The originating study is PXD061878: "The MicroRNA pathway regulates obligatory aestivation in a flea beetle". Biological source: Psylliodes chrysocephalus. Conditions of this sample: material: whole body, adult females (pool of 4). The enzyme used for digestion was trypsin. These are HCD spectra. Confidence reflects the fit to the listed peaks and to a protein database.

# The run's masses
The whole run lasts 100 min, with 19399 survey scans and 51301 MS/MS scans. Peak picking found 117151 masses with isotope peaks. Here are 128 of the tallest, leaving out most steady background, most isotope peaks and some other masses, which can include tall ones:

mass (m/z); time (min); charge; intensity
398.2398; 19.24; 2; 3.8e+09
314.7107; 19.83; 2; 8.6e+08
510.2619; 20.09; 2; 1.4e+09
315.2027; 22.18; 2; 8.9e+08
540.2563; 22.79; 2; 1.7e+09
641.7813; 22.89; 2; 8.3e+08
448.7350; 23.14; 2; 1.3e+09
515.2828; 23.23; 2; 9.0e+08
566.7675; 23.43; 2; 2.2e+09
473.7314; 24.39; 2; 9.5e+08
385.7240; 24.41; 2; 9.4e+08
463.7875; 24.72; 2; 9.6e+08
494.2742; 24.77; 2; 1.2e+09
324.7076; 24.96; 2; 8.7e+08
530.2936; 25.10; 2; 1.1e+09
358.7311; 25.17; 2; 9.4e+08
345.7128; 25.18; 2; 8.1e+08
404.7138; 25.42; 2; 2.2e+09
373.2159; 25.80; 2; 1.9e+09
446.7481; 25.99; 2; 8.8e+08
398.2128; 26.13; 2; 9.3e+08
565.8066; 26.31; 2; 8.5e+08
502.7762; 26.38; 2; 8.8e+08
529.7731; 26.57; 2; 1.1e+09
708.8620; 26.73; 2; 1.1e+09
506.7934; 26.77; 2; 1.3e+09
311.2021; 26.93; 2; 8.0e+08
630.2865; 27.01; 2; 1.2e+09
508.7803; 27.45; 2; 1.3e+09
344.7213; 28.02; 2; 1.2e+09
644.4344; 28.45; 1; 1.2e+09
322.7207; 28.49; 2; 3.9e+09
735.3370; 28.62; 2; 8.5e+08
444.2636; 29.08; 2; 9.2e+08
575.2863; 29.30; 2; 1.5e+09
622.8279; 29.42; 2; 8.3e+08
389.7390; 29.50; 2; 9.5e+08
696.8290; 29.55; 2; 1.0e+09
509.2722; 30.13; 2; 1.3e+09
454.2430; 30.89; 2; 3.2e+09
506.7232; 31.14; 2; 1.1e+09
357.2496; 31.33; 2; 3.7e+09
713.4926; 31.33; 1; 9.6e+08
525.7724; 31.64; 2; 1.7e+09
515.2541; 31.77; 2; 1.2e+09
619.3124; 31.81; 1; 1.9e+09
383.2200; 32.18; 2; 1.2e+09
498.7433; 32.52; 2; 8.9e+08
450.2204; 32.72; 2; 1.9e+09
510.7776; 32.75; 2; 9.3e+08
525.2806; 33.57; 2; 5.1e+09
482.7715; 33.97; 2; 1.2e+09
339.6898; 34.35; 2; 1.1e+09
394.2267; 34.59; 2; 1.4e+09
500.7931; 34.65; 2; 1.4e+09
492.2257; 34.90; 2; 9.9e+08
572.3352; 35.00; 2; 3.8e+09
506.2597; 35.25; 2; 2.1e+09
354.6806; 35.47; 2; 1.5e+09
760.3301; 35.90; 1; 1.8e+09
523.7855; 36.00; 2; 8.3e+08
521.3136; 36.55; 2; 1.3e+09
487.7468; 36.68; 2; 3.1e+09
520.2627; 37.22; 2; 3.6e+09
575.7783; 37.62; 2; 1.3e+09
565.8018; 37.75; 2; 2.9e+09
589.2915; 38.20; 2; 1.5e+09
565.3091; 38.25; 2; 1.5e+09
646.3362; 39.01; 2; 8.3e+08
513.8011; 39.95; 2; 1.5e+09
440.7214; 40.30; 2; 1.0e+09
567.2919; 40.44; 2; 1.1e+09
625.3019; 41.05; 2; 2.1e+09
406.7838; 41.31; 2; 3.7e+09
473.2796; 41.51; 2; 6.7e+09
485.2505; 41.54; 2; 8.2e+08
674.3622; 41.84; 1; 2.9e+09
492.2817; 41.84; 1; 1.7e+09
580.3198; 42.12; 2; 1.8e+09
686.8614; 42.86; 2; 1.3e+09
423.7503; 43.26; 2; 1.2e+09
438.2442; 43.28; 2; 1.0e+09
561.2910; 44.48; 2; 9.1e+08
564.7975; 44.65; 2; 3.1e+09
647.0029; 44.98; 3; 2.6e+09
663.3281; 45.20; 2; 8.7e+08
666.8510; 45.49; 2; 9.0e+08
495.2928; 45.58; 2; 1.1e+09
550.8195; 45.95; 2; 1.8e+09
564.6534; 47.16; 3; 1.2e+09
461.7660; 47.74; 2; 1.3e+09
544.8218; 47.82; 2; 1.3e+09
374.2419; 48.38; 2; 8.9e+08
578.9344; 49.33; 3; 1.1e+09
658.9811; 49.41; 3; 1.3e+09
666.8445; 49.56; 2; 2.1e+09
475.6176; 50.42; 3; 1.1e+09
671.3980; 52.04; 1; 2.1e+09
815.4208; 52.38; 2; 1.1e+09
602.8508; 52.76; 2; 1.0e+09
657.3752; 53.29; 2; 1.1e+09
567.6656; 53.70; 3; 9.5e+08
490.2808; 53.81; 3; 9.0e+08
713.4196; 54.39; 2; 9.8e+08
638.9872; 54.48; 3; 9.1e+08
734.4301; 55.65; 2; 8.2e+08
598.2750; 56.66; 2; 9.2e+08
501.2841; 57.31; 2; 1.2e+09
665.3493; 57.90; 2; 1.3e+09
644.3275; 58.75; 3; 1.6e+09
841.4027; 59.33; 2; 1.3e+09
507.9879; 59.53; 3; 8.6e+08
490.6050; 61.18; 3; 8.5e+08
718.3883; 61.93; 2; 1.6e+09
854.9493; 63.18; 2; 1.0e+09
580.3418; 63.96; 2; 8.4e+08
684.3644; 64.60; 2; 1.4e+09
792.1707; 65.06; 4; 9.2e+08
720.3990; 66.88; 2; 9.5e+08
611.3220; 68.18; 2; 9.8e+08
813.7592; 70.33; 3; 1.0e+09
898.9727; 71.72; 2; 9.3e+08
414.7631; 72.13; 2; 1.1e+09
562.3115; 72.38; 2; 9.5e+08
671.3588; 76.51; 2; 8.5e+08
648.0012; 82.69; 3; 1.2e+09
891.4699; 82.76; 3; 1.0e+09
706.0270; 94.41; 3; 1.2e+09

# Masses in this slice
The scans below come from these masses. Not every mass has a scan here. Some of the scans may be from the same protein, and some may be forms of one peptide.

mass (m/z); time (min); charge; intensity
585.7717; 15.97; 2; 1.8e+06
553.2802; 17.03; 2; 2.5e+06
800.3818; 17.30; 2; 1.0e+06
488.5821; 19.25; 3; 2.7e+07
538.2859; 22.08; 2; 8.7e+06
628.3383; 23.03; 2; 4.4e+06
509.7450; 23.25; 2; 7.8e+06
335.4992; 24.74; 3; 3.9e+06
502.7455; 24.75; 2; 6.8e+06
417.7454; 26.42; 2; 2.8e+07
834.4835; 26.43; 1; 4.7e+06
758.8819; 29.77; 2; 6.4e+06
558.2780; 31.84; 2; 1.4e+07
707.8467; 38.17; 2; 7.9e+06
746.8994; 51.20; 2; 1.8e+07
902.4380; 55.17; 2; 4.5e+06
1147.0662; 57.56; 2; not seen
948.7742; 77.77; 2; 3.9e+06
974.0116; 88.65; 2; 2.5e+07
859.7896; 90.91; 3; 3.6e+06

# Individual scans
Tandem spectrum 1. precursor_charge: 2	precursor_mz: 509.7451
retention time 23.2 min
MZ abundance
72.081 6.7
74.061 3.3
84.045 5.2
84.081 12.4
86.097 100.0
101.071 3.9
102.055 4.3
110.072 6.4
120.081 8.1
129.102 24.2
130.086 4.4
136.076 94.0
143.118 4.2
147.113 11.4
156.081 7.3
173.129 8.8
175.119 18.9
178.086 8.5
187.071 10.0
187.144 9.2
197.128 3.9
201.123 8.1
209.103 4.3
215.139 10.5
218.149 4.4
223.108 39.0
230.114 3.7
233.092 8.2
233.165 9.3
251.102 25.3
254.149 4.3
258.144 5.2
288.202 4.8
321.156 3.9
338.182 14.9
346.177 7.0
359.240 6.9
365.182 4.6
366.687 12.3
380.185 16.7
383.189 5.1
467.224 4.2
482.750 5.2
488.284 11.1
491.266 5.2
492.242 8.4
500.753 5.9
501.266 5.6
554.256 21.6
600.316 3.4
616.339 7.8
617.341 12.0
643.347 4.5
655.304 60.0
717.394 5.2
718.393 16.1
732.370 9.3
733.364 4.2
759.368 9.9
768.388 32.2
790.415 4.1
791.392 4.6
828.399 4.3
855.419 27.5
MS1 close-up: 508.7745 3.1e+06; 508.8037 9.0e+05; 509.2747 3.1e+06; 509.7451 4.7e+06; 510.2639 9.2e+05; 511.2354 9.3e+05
Top hit: YSITSEYR
P(correct): 0.99
Lower-ranked matches: nothing close
From: Titin (PSYICH_LOCUS13790, A0A9P0D7V0)
Marked peaks:
ion	m/z
imm. T	74.061
imm. E-H2O	84.045
imm. L/I	86.097
imm. E	102.055
imm. Y	136.076
SI-CO internal	173.129
y1+	175.119
IT-CO internal	187.144
IT-H2O internal	197.128
SI internal	201.123
IT internal	215.139
a2+	223.108
b2-H2O+	233.092
b2+	251.102
y2-NH3+	321.156
y2+	338.182
b3-H2O+	346.177
y3+	467.224
y4+	554.256
y5+	655.304
y6+	768.388
y7+	855.419

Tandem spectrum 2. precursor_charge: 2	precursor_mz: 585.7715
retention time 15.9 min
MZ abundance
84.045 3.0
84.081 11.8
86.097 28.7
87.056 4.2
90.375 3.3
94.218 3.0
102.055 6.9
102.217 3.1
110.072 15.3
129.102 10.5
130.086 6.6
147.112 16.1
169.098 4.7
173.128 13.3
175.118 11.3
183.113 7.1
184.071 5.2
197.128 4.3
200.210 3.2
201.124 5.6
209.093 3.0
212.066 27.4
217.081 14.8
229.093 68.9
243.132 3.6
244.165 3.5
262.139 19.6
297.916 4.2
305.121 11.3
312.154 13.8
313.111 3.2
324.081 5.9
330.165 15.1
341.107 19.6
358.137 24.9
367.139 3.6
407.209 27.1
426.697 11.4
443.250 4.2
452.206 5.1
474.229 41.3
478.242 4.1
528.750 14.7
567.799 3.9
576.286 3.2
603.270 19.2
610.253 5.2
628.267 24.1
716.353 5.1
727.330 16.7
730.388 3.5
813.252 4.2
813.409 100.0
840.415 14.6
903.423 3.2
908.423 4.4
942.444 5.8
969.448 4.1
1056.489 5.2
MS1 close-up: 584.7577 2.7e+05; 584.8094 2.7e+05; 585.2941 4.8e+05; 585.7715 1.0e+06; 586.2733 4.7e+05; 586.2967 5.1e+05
Top hit: NNEPIEPSDR
P(correct): 0.99
Lower-ranked matches: nothing close
From: Titin (PSYICH_LOCUS13790, A0A9P0D7V0)
Marked peaks:
ion	m/z
imm. E-H2O	84.045
imm. L/I	86.097
a1+	87.056
imm. E	102.055
y1+	175.118
b2-NH3+	212.066
b2+	229.093
IE internal	243.132
b3-NH3+	341.107
b3+	358.137
y7++	407.209
y4+	474.229
y9++	528.750
y5+	603.270
y6+	716.353
y7+	813.409
y8+	942.444
y9+	1056.489
Probable co-eluting peptide: LSELVHNDDK, charge 2, m/z 585.29; its peaks: y1+ 147.112, b2+ 201.124, y2+ 262.139, b3+ 330.165, b4+ 443.250, y5+ 628.267, y6+ 727.330, y7+ 840.415

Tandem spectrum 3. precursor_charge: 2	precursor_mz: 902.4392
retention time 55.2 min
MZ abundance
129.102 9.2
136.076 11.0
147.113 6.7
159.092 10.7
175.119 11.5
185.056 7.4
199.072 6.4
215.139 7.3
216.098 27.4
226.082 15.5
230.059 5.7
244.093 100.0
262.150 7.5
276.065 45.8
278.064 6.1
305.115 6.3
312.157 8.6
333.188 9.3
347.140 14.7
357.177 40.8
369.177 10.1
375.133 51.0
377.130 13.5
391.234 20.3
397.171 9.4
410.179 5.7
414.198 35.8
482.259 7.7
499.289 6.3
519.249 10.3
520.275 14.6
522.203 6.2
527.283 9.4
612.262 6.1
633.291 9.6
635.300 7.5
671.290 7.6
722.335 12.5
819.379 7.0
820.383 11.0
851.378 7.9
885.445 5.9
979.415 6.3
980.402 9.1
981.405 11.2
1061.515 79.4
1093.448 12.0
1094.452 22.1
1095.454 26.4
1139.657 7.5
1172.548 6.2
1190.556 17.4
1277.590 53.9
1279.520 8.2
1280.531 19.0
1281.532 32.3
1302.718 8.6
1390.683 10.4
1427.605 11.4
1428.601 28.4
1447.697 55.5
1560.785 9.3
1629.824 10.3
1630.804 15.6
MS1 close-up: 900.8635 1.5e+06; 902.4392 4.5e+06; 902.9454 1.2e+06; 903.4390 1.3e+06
Top hit: NEIGLSEPLESDEPFK
P(correct): 0.99
Lower-ranked matches: nothing close
From: Titin (PSYICH_LOCUS13790, A0A9P0D7V0)
Marked peaks:
ion	m/z
y1-H2O+	129.102
y1+	147.113
a2+	216.098
b2-H2O+	226.082
b2+	244.093
b3+	357.177
y3+	391.234
b4-NH3+	397.171
b4+	414.198
a5+	499.289
y4+	520.275
b5+	527.283
y5+	635.300
PLESDE internal	671.290
y6+	722.335
y7+	851.378
y9+	1061.515
y10-H2O+	1172.548
y10+	1190.556
y11+	1277.590
y12+	1390.683
y13+	1447.697
y14+	1560.785
Probable co-eluting peptide: C[Carbamidomethyl]DVFWNC[Carbamidomethyl]WNGEASR, charge 2, m/z 900.86; its peaks: y1+ 175.119, y2+ 262.150, b2+ 276.065, y3+ 333.188, b3+ 375.133, y5+ 519.249, b4+ 522.203, y6+ 633.291, y7+ 819.379, y9+ 1093.448, y10+ 1279.520

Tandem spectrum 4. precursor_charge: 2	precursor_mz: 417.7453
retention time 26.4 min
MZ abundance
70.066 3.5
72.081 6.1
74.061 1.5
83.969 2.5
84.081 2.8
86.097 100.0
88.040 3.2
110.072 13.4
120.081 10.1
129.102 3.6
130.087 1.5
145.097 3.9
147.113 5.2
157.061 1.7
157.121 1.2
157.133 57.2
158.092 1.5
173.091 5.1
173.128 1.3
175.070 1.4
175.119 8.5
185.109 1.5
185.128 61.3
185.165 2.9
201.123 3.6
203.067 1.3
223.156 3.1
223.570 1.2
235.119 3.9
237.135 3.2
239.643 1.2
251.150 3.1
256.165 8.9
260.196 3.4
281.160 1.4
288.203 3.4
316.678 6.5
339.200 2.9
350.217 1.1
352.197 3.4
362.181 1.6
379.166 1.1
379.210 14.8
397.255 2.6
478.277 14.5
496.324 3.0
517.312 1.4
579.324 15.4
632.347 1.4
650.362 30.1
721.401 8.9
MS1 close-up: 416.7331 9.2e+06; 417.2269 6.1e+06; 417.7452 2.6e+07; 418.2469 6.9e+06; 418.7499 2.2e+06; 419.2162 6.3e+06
Top hit: LAATVGFR
P(correct): 0.99
Lower-ranked matches: nothing close
From: Titin (PSYICH_LOCUS13790, A0A9P0D7V0)
Marked peaks:
ion	m/z
imm. V	72.081
imm. T	74.061
imm. L/I	86.097
imm. F	120.081
AT-CO internal	145.097
a2+	157.133
y1-NH3+	158.092
AT internal	173.091
TV-CO internal	173.128
y1+	175.119
b2+	185.128
TV internal	201.123
y4++	239.643
b3+	256.165
y5-H2O++	281.160
y6-H2O++	316.678
b4-H2O+	339.200
y7-H2O++	352.197
y3-NH3+	362.181
y3+	379.210
y4+	478.277
y5+	579.324
y6-H2O+	632.347
y6+	650.362
y7+	721.401

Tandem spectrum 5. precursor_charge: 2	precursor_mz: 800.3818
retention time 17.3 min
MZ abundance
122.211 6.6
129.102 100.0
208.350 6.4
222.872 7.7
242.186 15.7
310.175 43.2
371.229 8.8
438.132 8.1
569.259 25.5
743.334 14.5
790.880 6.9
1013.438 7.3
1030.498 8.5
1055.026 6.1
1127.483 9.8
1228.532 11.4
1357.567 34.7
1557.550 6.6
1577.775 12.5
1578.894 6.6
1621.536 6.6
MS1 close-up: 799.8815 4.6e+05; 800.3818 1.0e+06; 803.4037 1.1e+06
Top hit: IKETNSELDSGDYK picked at isotope +1
P(correct): 0.99
Lower-ranked matches: nothing close
From: Titin (PSYICH_LOCUS13790, A0A9P0D7V0)
Marked peaks:
ion	m/z
y1-H2O+	129.102
b2+	242.186
y2+	310.175
b3+	371.229
y5+	569.259
y13++	743.334
p-H2O++	790.880
y9+	1013.438
b9+	1030.498
y10+	1127.483
y11+	1228.532
y12+	1357.567

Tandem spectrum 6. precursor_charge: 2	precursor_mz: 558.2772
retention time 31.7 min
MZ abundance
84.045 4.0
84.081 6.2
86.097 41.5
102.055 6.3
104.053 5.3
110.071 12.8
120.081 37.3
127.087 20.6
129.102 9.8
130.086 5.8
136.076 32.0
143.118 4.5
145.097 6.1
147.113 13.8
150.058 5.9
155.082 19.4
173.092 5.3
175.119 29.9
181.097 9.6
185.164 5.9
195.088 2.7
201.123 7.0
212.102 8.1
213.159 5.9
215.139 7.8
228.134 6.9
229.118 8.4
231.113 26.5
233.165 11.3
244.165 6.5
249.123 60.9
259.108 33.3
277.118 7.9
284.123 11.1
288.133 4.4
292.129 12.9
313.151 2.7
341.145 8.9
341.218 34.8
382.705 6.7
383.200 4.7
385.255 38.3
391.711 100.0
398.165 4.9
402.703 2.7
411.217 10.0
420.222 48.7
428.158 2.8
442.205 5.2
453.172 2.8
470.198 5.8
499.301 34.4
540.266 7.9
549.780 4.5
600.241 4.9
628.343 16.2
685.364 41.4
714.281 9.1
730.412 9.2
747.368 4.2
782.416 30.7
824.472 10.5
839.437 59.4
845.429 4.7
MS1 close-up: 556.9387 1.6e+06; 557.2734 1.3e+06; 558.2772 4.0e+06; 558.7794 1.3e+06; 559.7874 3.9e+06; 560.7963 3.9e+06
Top hit: EFGPGENPLR
P(correct): 0.99
Lower-ranked matches: nothing close
From: Titin (PSYICH_LOCUS13790, A0A9P0D7V0)
Marked peaks:
ion	m/z
imm. E-H2O	84.045
imm. L/I	86.097
a1+	102.055
imm. F	120.081
GP-CO internal	127.087
GP internal	155.082
y1+	175.119
NP internal	212.102
a2+	249.123
b2-H2O+	259.108
b2+	277.118
PGE internal	284.123
ENP internal	341.145
y7-H2O++	382.705
y7-NH3++	383.200
y3+	385.255
y7++	391.711
PGEN internal	398.165
y8-H2O++	411.217
y8++	420.222
b5-H2O+	470.198
y4+	499.301
y5+	628.343
y6+	685.364
y7+	782.416
y8+	839.437

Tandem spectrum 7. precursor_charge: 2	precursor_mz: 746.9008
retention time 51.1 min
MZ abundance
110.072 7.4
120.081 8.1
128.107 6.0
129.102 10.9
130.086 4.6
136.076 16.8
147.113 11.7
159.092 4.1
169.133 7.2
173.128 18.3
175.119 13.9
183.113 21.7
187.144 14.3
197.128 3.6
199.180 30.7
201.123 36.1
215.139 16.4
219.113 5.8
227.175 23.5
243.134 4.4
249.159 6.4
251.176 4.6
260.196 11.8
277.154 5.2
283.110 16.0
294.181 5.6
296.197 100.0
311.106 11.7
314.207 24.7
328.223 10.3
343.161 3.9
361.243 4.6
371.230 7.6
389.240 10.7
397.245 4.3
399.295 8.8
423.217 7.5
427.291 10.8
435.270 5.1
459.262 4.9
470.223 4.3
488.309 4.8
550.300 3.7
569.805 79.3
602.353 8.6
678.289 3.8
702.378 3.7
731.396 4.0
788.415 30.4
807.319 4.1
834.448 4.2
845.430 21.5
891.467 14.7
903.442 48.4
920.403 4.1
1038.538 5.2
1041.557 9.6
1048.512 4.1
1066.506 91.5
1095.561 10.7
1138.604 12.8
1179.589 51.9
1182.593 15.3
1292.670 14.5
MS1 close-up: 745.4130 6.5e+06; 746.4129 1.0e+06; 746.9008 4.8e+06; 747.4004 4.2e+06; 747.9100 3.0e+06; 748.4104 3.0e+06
Top hit: VTILYDGENVELK
P(correct): 0.99
Lower-ranked matches: nothing close
From: Titin (PSYICH_LOCUS13790, A0A9P0D7V0)
Marked peaks:
ion	m/z
y1-H2O+	129.102
y1-NH3+	130.086
imm. Y	136.076
y1+	147.113
a2+	173.128
b2-H2O+	183.113
TI-CO internal	187.144
TI-H2O internal	197.128
IL-CO internal	199.180
b2+	201.123
TI internal	215.139
IL internal	227.175
EL internal	243.134
LY-CO internal	249.159
y2+	260.196
LY internal	277.154
b3-H2O+	296.197
b3+	314.207
TIL internal	328.223
ENV internal	343.161
y3-H2O+	371.230
y3+	389.240
a4+	399.295
b4+	427.291
y4+	488.309
y5+	602.353
y6+	731.396
y7+	788.415
y8+	903.442
y9+	1066.506
y10+	1179.589
y11+	1292.670

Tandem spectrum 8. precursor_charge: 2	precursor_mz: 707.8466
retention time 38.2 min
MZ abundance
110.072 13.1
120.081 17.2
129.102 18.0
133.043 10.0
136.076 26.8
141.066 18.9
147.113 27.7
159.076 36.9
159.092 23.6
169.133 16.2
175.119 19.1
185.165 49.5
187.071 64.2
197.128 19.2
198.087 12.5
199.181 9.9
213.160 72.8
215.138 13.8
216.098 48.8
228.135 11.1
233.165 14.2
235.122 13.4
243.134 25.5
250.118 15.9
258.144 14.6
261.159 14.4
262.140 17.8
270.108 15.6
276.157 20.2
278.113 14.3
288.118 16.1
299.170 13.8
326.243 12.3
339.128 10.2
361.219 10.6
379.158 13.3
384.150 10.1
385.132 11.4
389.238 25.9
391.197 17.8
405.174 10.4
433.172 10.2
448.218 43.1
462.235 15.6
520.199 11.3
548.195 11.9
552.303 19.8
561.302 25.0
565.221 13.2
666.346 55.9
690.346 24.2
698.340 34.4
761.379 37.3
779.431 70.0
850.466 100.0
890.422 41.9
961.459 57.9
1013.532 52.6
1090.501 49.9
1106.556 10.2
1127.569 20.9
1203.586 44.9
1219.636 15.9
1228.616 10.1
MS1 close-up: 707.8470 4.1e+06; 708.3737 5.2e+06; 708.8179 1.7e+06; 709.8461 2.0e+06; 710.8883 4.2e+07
Top hit: GETNYAINYLEK
P(correct): 0.99
Lower-ranked matches: nothing close
From: Titin (PSYICH_LOCUS13790, A0A9P0D7V0)
Marked peaks:
ion	m/z
y1-H2O+	129.102
imm. Y	136.076
y1+	147.113
a2+	159.076
b2+	187.071
y2-H2O+	258.144
b3-H2O+	270.108
y2+	276.157
b3+	288.118
AIN internal	299.170
b4-H2O+	384.150
b4-NH3+	385.132
y3+	389.238
INY internal	391.197
NYAI internal	462.235
b5-NH3+	548.195
y4+	552.303
b5+	565.221
y5+	666.346
y6+	779.431
y7+	850.466
y8+	1013.532
y9+	1127.569
y10+	1228.616
Probable co-eluting peptide: VLLEAEAEAESVR, charge 2, m/z 708.37; its peaks: y1+ 175.119, b2+ 213.160, b3+ 326.243, y3+ 361.219, y5+ 561.302, y6+ 690.346, y7+ 761.379, y8+ 890.422, y9+ 961.459, y10+ 1090.501, y11+ 1203.586

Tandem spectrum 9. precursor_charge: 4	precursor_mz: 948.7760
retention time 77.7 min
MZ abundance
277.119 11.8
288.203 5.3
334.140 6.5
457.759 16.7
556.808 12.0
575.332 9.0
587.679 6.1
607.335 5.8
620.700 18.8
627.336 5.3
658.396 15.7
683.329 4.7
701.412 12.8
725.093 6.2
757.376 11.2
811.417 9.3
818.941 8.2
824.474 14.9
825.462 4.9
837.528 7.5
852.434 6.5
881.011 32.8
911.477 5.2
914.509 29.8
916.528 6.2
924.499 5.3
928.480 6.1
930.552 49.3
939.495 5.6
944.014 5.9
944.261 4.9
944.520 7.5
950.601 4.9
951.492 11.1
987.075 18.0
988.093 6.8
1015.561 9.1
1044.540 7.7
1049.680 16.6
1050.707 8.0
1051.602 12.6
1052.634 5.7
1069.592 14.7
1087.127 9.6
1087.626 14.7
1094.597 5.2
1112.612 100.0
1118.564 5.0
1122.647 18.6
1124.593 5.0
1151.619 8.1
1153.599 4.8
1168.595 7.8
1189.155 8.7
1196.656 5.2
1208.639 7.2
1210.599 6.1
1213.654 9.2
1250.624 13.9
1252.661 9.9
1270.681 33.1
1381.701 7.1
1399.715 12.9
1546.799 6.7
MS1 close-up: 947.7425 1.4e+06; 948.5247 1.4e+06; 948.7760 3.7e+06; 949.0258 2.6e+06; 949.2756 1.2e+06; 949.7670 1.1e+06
Top hit: ITKPVQAVLVKPDEEIVLEAAFEGTPTPEITWLR picked at isotope +2
P(correct): 0.99
Lower-ranked matches: nothing close
From: Titin (PSYICH_LOCUS13790, A0A9P0D7V0)
Marked peaks:
ion	m/z
FE internal	277.119
y2+	288.203
FEG internal	334.140
y7++	457.759
y9++	556.808
y4+	575.332
b16+++	587.679
y10++	607.335
b17+++	620.700
y11-NH3++	627.336
b18+++	658.396
PDEEIV internal	683.329
b19+++	701.412
b20+++	725.093
b15++	824.474
b8+	837.528
b16++	881.011
y7+	914.509
b17++	930.552
p-NH3++++	944.014
p-NH3++++ isotope	944.261
p-NH3++++ 2nd isotope	944.520
b9+	950.601
b18++	987.075
y8+	1015.561
b10+	1049.680
b19++	1051.602
b20++	1087.127
b20++ isotope	1087.626
y9-H2O+	1094.597
y9+	1112.612
b21++	1122.647
y10+	1213.654
y11-H2O+	1252.661
y11+	1270.681
y12-H2O+	1381.701
y12+	1399.715
y13+	1546.799

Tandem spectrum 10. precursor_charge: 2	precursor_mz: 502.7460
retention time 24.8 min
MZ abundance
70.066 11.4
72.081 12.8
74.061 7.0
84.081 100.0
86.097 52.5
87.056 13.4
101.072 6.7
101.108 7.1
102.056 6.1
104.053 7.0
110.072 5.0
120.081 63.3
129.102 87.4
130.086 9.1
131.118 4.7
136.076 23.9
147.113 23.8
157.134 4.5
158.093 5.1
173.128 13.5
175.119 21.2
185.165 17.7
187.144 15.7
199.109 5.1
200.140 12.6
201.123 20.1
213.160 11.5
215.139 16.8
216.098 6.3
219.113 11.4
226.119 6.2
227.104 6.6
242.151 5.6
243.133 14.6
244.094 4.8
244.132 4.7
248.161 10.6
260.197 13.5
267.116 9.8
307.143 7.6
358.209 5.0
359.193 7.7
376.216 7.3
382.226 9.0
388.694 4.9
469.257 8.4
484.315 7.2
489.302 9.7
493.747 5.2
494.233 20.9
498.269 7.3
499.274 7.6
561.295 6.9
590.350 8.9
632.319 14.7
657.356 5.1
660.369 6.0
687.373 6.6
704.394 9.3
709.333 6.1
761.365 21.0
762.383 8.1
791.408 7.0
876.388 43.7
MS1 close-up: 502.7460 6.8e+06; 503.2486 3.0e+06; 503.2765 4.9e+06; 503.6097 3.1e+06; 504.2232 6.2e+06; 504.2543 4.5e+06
Top hit: KDEYFFR
P(correct): 0.99
Lower-ranked matches: nothing close
From: Titin (PSYICH_LOCUS13790, A0A9P0D7V0)
Marked peaks:
ion	m/z
imm. K-NH3	84.081
a1+	101.108
imm. E	102.056
imm. F	120.081
imm. Y	136.076
y1-NH3+	158.093
y1+	175.119
b2-H2O+	226.119
b2-NH3+	227.104
b2+	244.132
y3+	469.257
p-H2O++	493.747
p-NH3++	494.233
y4+	632.319
y5+	761.365
y6+	876.388

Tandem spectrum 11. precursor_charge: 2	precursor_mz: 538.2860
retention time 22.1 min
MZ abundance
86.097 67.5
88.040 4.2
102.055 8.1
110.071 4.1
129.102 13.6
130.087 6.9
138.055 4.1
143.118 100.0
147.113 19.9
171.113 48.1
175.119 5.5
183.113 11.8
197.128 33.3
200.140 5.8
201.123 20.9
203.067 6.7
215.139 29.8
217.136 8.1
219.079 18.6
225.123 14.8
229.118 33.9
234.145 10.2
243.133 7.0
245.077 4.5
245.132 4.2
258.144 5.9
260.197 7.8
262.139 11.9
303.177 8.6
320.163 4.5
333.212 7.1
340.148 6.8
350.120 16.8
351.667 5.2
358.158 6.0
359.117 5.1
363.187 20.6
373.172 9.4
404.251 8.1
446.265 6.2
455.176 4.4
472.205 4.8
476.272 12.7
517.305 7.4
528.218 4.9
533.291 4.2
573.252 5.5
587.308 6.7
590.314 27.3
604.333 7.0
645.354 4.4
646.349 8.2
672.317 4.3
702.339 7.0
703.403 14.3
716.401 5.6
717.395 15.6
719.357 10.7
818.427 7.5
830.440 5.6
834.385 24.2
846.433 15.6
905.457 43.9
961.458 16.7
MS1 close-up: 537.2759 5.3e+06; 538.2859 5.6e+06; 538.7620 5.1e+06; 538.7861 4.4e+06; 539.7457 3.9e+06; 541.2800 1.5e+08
Top hit: AVSDIGEAVSK
P(correct): 0.99
Lower-ranked matches: nothing close
From: Titin (PSYICH_LOCUS13790, A0A9P0D7V0)
Marked peaks:
ion	m/z
imm. L/I	86.097
imm. D	88.040
imm. E	102.055
y1-H2O+	129.102
y1-NH3+	130.087
a2+	143.118
y1+	147.113
b2+	171.113
DI-CO internal	201.123
SD internal	203.067
DI internal	229.118
y2+	234.145
b3+	258.144
y3+	333.212
b4+	373.172
y4+	404.251
y5+	533.291
y6+	590.314
b7+	672.317
y7+	703.403
y8+	818.427
y9+	905.457

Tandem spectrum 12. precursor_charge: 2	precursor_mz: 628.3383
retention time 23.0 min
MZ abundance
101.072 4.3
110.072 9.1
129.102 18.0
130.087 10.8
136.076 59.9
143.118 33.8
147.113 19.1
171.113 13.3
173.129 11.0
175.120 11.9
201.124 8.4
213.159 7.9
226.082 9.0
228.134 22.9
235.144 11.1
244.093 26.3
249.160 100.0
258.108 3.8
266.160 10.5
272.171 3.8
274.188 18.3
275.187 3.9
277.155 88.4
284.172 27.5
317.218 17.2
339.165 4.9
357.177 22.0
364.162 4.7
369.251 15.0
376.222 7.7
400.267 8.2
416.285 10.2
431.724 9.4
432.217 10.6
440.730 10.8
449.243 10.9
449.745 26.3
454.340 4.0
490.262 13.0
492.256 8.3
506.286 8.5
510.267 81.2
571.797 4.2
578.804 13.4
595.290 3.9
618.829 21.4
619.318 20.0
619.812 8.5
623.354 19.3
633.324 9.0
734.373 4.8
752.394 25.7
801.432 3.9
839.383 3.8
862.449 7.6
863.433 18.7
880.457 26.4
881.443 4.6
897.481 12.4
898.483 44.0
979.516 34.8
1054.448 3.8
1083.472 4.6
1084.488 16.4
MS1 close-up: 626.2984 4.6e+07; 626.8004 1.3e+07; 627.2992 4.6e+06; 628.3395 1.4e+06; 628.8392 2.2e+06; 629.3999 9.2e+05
Top hit: LYVQEIPEHK
P(correct): 0.99
Lower-ranked matches: nothing close
From: Titin (PSYICH_LOCUS13790, A0A9P0D7V0)
Marked peaks:
ion	m/z
imm. Q	101.072
imm. H	110.072
y1-H2O+	129.102
y1-NH3+	130.087
imm. Y	136.076
y1+	147.113
VQ internal	228.134
a2+	249.160
QE internal	258.108
y2-H2O+	266.160
b2+	277.155
y2+	284.172
VQE-H2O internal	339.165
VQE internal	357.177
PEH internal	364.162
b3+	376.222
y7-H2O++	431.724
y7-NH3++	432.217
y7++	440.730
y8++	490.262
y4-H2O+	492.256
y4+	510.267
y9++	571.797
y5+	623.354
b5+	633.324
y6+	752.394
y7-H2O+	862.449
y7-NH3+	863.433
y7+	880.457
y8+	979.516

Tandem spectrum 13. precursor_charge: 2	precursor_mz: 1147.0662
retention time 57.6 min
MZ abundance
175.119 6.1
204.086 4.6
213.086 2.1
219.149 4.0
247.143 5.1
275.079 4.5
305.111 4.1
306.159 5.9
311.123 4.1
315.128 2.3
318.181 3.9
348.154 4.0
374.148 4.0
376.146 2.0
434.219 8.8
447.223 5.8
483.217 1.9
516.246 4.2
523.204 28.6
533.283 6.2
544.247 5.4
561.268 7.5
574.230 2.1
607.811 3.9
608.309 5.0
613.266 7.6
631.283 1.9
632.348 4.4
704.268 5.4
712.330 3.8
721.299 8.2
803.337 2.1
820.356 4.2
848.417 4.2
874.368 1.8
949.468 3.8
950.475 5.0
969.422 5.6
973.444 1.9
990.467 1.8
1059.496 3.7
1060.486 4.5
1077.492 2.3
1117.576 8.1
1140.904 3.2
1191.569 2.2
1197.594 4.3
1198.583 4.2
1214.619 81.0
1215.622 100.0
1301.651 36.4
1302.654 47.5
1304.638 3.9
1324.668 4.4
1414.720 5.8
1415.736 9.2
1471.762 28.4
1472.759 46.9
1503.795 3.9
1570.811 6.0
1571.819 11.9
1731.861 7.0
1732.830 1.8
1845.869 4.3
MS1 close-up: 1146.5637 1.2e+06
Top hit: VFAENC[Carbamidomethyl]VGLSPPATSEVVQMR picked at isotope +2
P(correct): 0.99
Lower-ranked matches: nothing close
From: Titin (PSYICH_LOCUS13790, A0A9P0D7V0)
Marked peaks:
ion	m/z
y1+	175.119
a2+	219.149
b2+	247.143
NC[Carbamidomethyl] internal	275.079
y2+	306.159
AEN internal	315.128
b3+	318.181
FAE internal	348.154
NC[Carbamidomethyl]V internal	374.148
y3+	434.219
b4+	447.223
y4+	533.283
b5-NH3+	544.247
b5+	561.268
y11++	607.811
y11++ isotope	608.309
y5+	632.348
b6-NH3+	704.268
b6+	721.299
b7-NH3+	803.337
b7+	820.356
y7+	848.417
y8+	949.468
y8+ isotope	950.475
b9-NH3+	973.444
b9+	990.467
b10-H2O+	1059.496
b10-NH3+	1060.486
b10+	1077.492
y10+	1117.576
y11-NH3+	1197.594
y11+	1214.619
y11+ isotope	1215.622
y12+	1301.651
y12+ isotope	1302.654
y13+	1414.720
y14+	1471.762
y14+ isotope	1472.759
y15+	1570.811
y15+ isotope	1571.819

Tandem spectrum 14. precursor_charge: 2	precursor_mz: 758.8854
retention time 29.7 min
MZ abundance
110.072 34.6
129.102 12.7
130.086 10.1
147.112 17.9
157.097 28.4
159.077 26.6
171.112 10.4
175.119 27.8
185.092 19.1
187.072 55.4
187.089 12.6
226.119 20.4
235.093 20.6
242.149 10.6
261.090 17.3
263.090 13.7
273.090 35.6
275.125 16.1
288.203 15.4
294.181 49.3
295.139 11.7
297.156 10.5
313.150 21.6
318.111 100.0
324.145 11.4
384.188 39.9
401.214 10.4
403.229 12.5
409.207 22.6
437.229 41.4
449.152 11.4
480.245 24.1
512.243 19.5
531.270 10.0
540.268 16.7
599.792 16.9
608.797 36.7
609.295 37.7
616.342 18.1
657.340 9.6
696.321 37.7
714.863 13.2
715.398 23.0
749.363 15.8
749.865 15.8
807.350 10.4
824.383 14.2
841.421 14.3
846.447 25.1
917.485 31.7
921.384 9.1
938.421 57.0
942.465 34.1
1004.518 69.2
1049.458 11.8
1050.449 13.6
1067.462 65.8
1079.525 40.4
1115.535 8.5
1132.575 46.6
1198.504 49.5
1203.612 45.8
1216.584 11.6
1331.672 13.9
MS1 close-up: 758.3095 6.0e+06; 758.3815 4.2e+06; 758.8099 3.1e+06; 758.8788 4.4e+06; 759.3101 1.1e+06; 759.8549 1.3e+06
Top hit: SPQAQSAMVNVVER picked at isotope +1
P(correct): 0.99
Lower-ranked matches: nothing close
From: Titin (PSYICH_LOCUS13790, A0A9P0D7V0)
Marked peaks:
ion	m/z
a2+	157.097
y1+	175.119
b2+	185.092
b3-H2O+	295.139
PQA internal	297.156
b3+	313.150
b4+	384.188
y3+	403.229
b5+	512.243
y5+	616.342
y12-H2O++	657.340
y13++	714.863
p-NH3++	749.865
y7+	846.447
y8+	917.485
y9+	1004.518
y10+	1132.575
y11+	1203.612
y12+	1331.672

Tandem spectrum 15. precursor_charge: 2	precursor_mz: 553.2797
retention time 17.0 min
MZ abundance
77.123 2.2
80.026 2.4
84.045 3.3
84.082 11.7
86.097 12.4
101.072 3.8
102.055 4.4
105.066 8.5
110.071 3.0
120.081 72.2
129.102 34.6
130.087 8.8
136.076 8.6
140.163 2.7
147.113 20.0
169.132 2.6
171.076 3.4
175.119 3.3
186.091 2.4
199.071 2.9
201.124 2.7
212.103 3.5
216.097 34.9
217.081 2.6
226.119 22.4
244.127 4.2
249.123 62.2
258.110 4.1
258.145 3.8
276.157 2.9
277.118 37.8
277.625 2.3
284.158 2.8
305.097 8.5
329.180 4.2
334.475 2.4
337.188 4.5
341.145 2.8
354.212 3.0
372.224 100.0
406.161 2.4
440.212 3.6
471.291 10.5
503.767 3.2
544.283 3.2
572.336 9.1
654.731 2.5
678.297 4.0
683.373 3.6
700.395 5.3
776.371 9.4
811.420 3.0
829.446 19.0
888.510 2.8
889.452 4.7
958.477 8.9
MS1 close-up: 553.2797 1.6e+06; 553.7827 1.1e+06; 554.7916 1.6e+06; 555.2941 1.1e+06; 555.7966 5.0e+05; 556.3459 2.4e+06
Top hit: FEEQTVPQK
P(correct): 0.99
Lower-ranked matches: nothing close
From: Titin (PSYICH_LOCUS13790, A0A9P0D7V0)
Marked peaks:
ion	m/z
imm. E-H2O	84.045
imm. K-NH3	84.082
imm. Q	101.072
imm. E	102.055
imm. F	120.081
y1-H2O+	129.102
y1-NH3+	130.087
y1+	147.113
TV internal	201.124
PQ internal	226.119
a2+	249.123
EQ internal	258.110
y2-NH3+	258.145
b2+	277.118
QTV internal	329.180
y3-H2O+	354.212
y3+	372.224
b3+	406.161
y4+	471.291
p-H2O++	544.283
y5+	572.336
y6-NH3+	683.373
y6+	700.395
y7-H2O+	811.420
y7+	829.446
y8+	958.477

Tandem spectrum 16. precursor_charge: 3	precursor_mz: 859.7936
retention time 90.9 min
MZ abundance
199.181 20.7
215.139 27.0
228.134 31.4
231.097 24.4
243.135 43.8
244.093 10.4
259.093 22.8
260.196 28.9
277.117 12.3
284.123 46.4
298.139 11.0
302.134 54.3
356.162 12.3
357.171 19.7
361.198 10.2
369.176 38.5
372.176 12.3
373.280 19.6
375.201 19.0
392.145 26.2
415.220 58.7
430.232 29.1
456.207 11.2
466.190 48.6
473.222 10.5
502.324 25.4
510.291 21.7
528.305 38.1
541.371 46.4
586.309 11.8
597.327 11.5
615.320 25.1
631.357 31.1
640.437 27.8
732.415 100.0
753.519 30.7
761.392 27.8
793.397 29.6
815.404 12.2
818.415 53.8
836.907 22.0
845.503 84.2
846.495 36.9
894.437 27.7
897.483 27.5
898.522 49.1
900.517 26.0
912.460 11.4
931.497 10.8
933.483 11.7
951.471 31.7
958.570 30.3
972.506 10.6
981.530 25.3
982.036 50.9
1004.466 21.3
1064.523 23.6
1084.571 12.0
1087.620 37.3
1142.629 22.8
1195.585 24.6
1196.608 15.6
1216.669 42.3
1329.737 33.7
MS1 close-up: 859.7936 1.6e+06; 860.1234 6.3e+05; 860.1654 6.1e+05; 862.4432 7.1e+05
Top hit: ATELLSPAEATYLEEILTEEIIK picked at isotope +1
P(correct): 0.99
Lower-ranked matches: nothing close
From: Titin (PSYICH_LOCUS13790, A0A9P0D7V0)
Marked peaks:
ion	m/z
LT internal	215.139
TE internal	231.097
EL internal	243.135
EE internal	259.093
y2+	260.196
b3-H2O+	284.123
PAE internal	298.139
b3+	302.134
PAEA internal	369.176
LEE internal	372.176
y3+	373.280
b4+	415.220
LTEE internal	473.222
y4+	502.324
b5-H2O+	510.291
b5+	528.305
b6-H2O+	597.327
y5+	631.357
y6+	732.415
y7+	845.503
y15++	897.483
b9+	912.460
y8+	958.570
y17-H2O++	972.506
y17++	981.530
y17++ isotope	982.036
b11+	1084.571
y9+	1087.620
y10+	1216.669
y11+	1329.737

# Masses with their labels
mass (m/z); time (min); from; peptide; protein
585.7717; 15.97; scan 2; NNEPIEPSDR; Titin (A0A9P0D7V0)
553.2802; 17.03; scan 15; FEEQTVPQK; Titin (A0A9P0D7V0)
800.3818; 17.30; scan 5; IKETNSELDSGDYK picked at isotope +1; Titin (A0A9P0D7V0)
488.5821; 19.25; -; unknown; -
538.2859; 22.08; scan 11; AVSDIGEAVSK; Titin (A0A9P0D7V0)
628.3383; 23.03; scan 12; LYVQEIPEHK; Titin (A0A9P0D7V0)
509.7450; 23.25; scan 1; YSITSEYR; Titin (A0A9P0D7V0)
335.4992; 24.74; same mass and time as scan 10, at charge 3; KDEYFFR; Titin (A0A9P0D7V0)
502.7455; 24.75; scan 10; KDEYFFR; Titin (A0A9P0D7V0)
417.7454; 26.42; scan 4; LAATVGFR; Titin (A0A9P0D7V0)
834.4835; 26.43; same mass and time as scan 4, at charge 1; LAATVGFR; Titin (A0A9P0D7V0)
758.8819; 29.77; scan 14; SPQAQSAMVNVVER picked at isotope +1; Titin (A0A9P0D7V0)
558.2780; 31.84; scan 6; EFGPGENPLR; Titin (A0A9P0D7V0)
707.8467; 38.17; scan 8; GETNYAINYLEK; Titin (A0A9P0D7V0)
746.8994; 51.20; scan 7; VTILYDGENVELK; Titin (A0A9P0D7V0)
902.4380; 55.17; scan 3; NEIGLSEPLESDEPFK; Titin (A0A9P0D7V0)
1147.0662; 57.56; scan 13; VFAENC[Carbamidomethyl]VGLSPPATSEVVQMR picked at isotope +2; Titin (A0A9P0D7V0)
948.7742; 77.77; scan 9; ITKPVQAVLVKPDEEIVLEAAFEGTPTPEITWLR picked at isotope +2; Titin (A0A9P0D7V0)
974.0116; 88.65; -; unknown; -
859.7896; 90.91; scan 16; ATELLSPAEATYLEEILTEEIIK picked at isotope +1; Titin (A0A9P0D7V0)

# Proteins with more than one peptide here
- Scans 1, 2, 3, 4, 5, 6, 7, 8, 9, 10, 11, 12, 13, 14, 15 and 16: 16 peptides of Titin (PSYICH_LOCUS13790, A0A9P0D7V0). These scans cover residues 2220-2253, 2756-2766, 2769-2778, 2878-2900, 2964-2973, 3005-3018, 3040-3047, 3136-3144, 3166-3202, 3539-3546, 3640-3651, 3760-3780, 3865-3880 and 3932-3938 of its 3948 residues.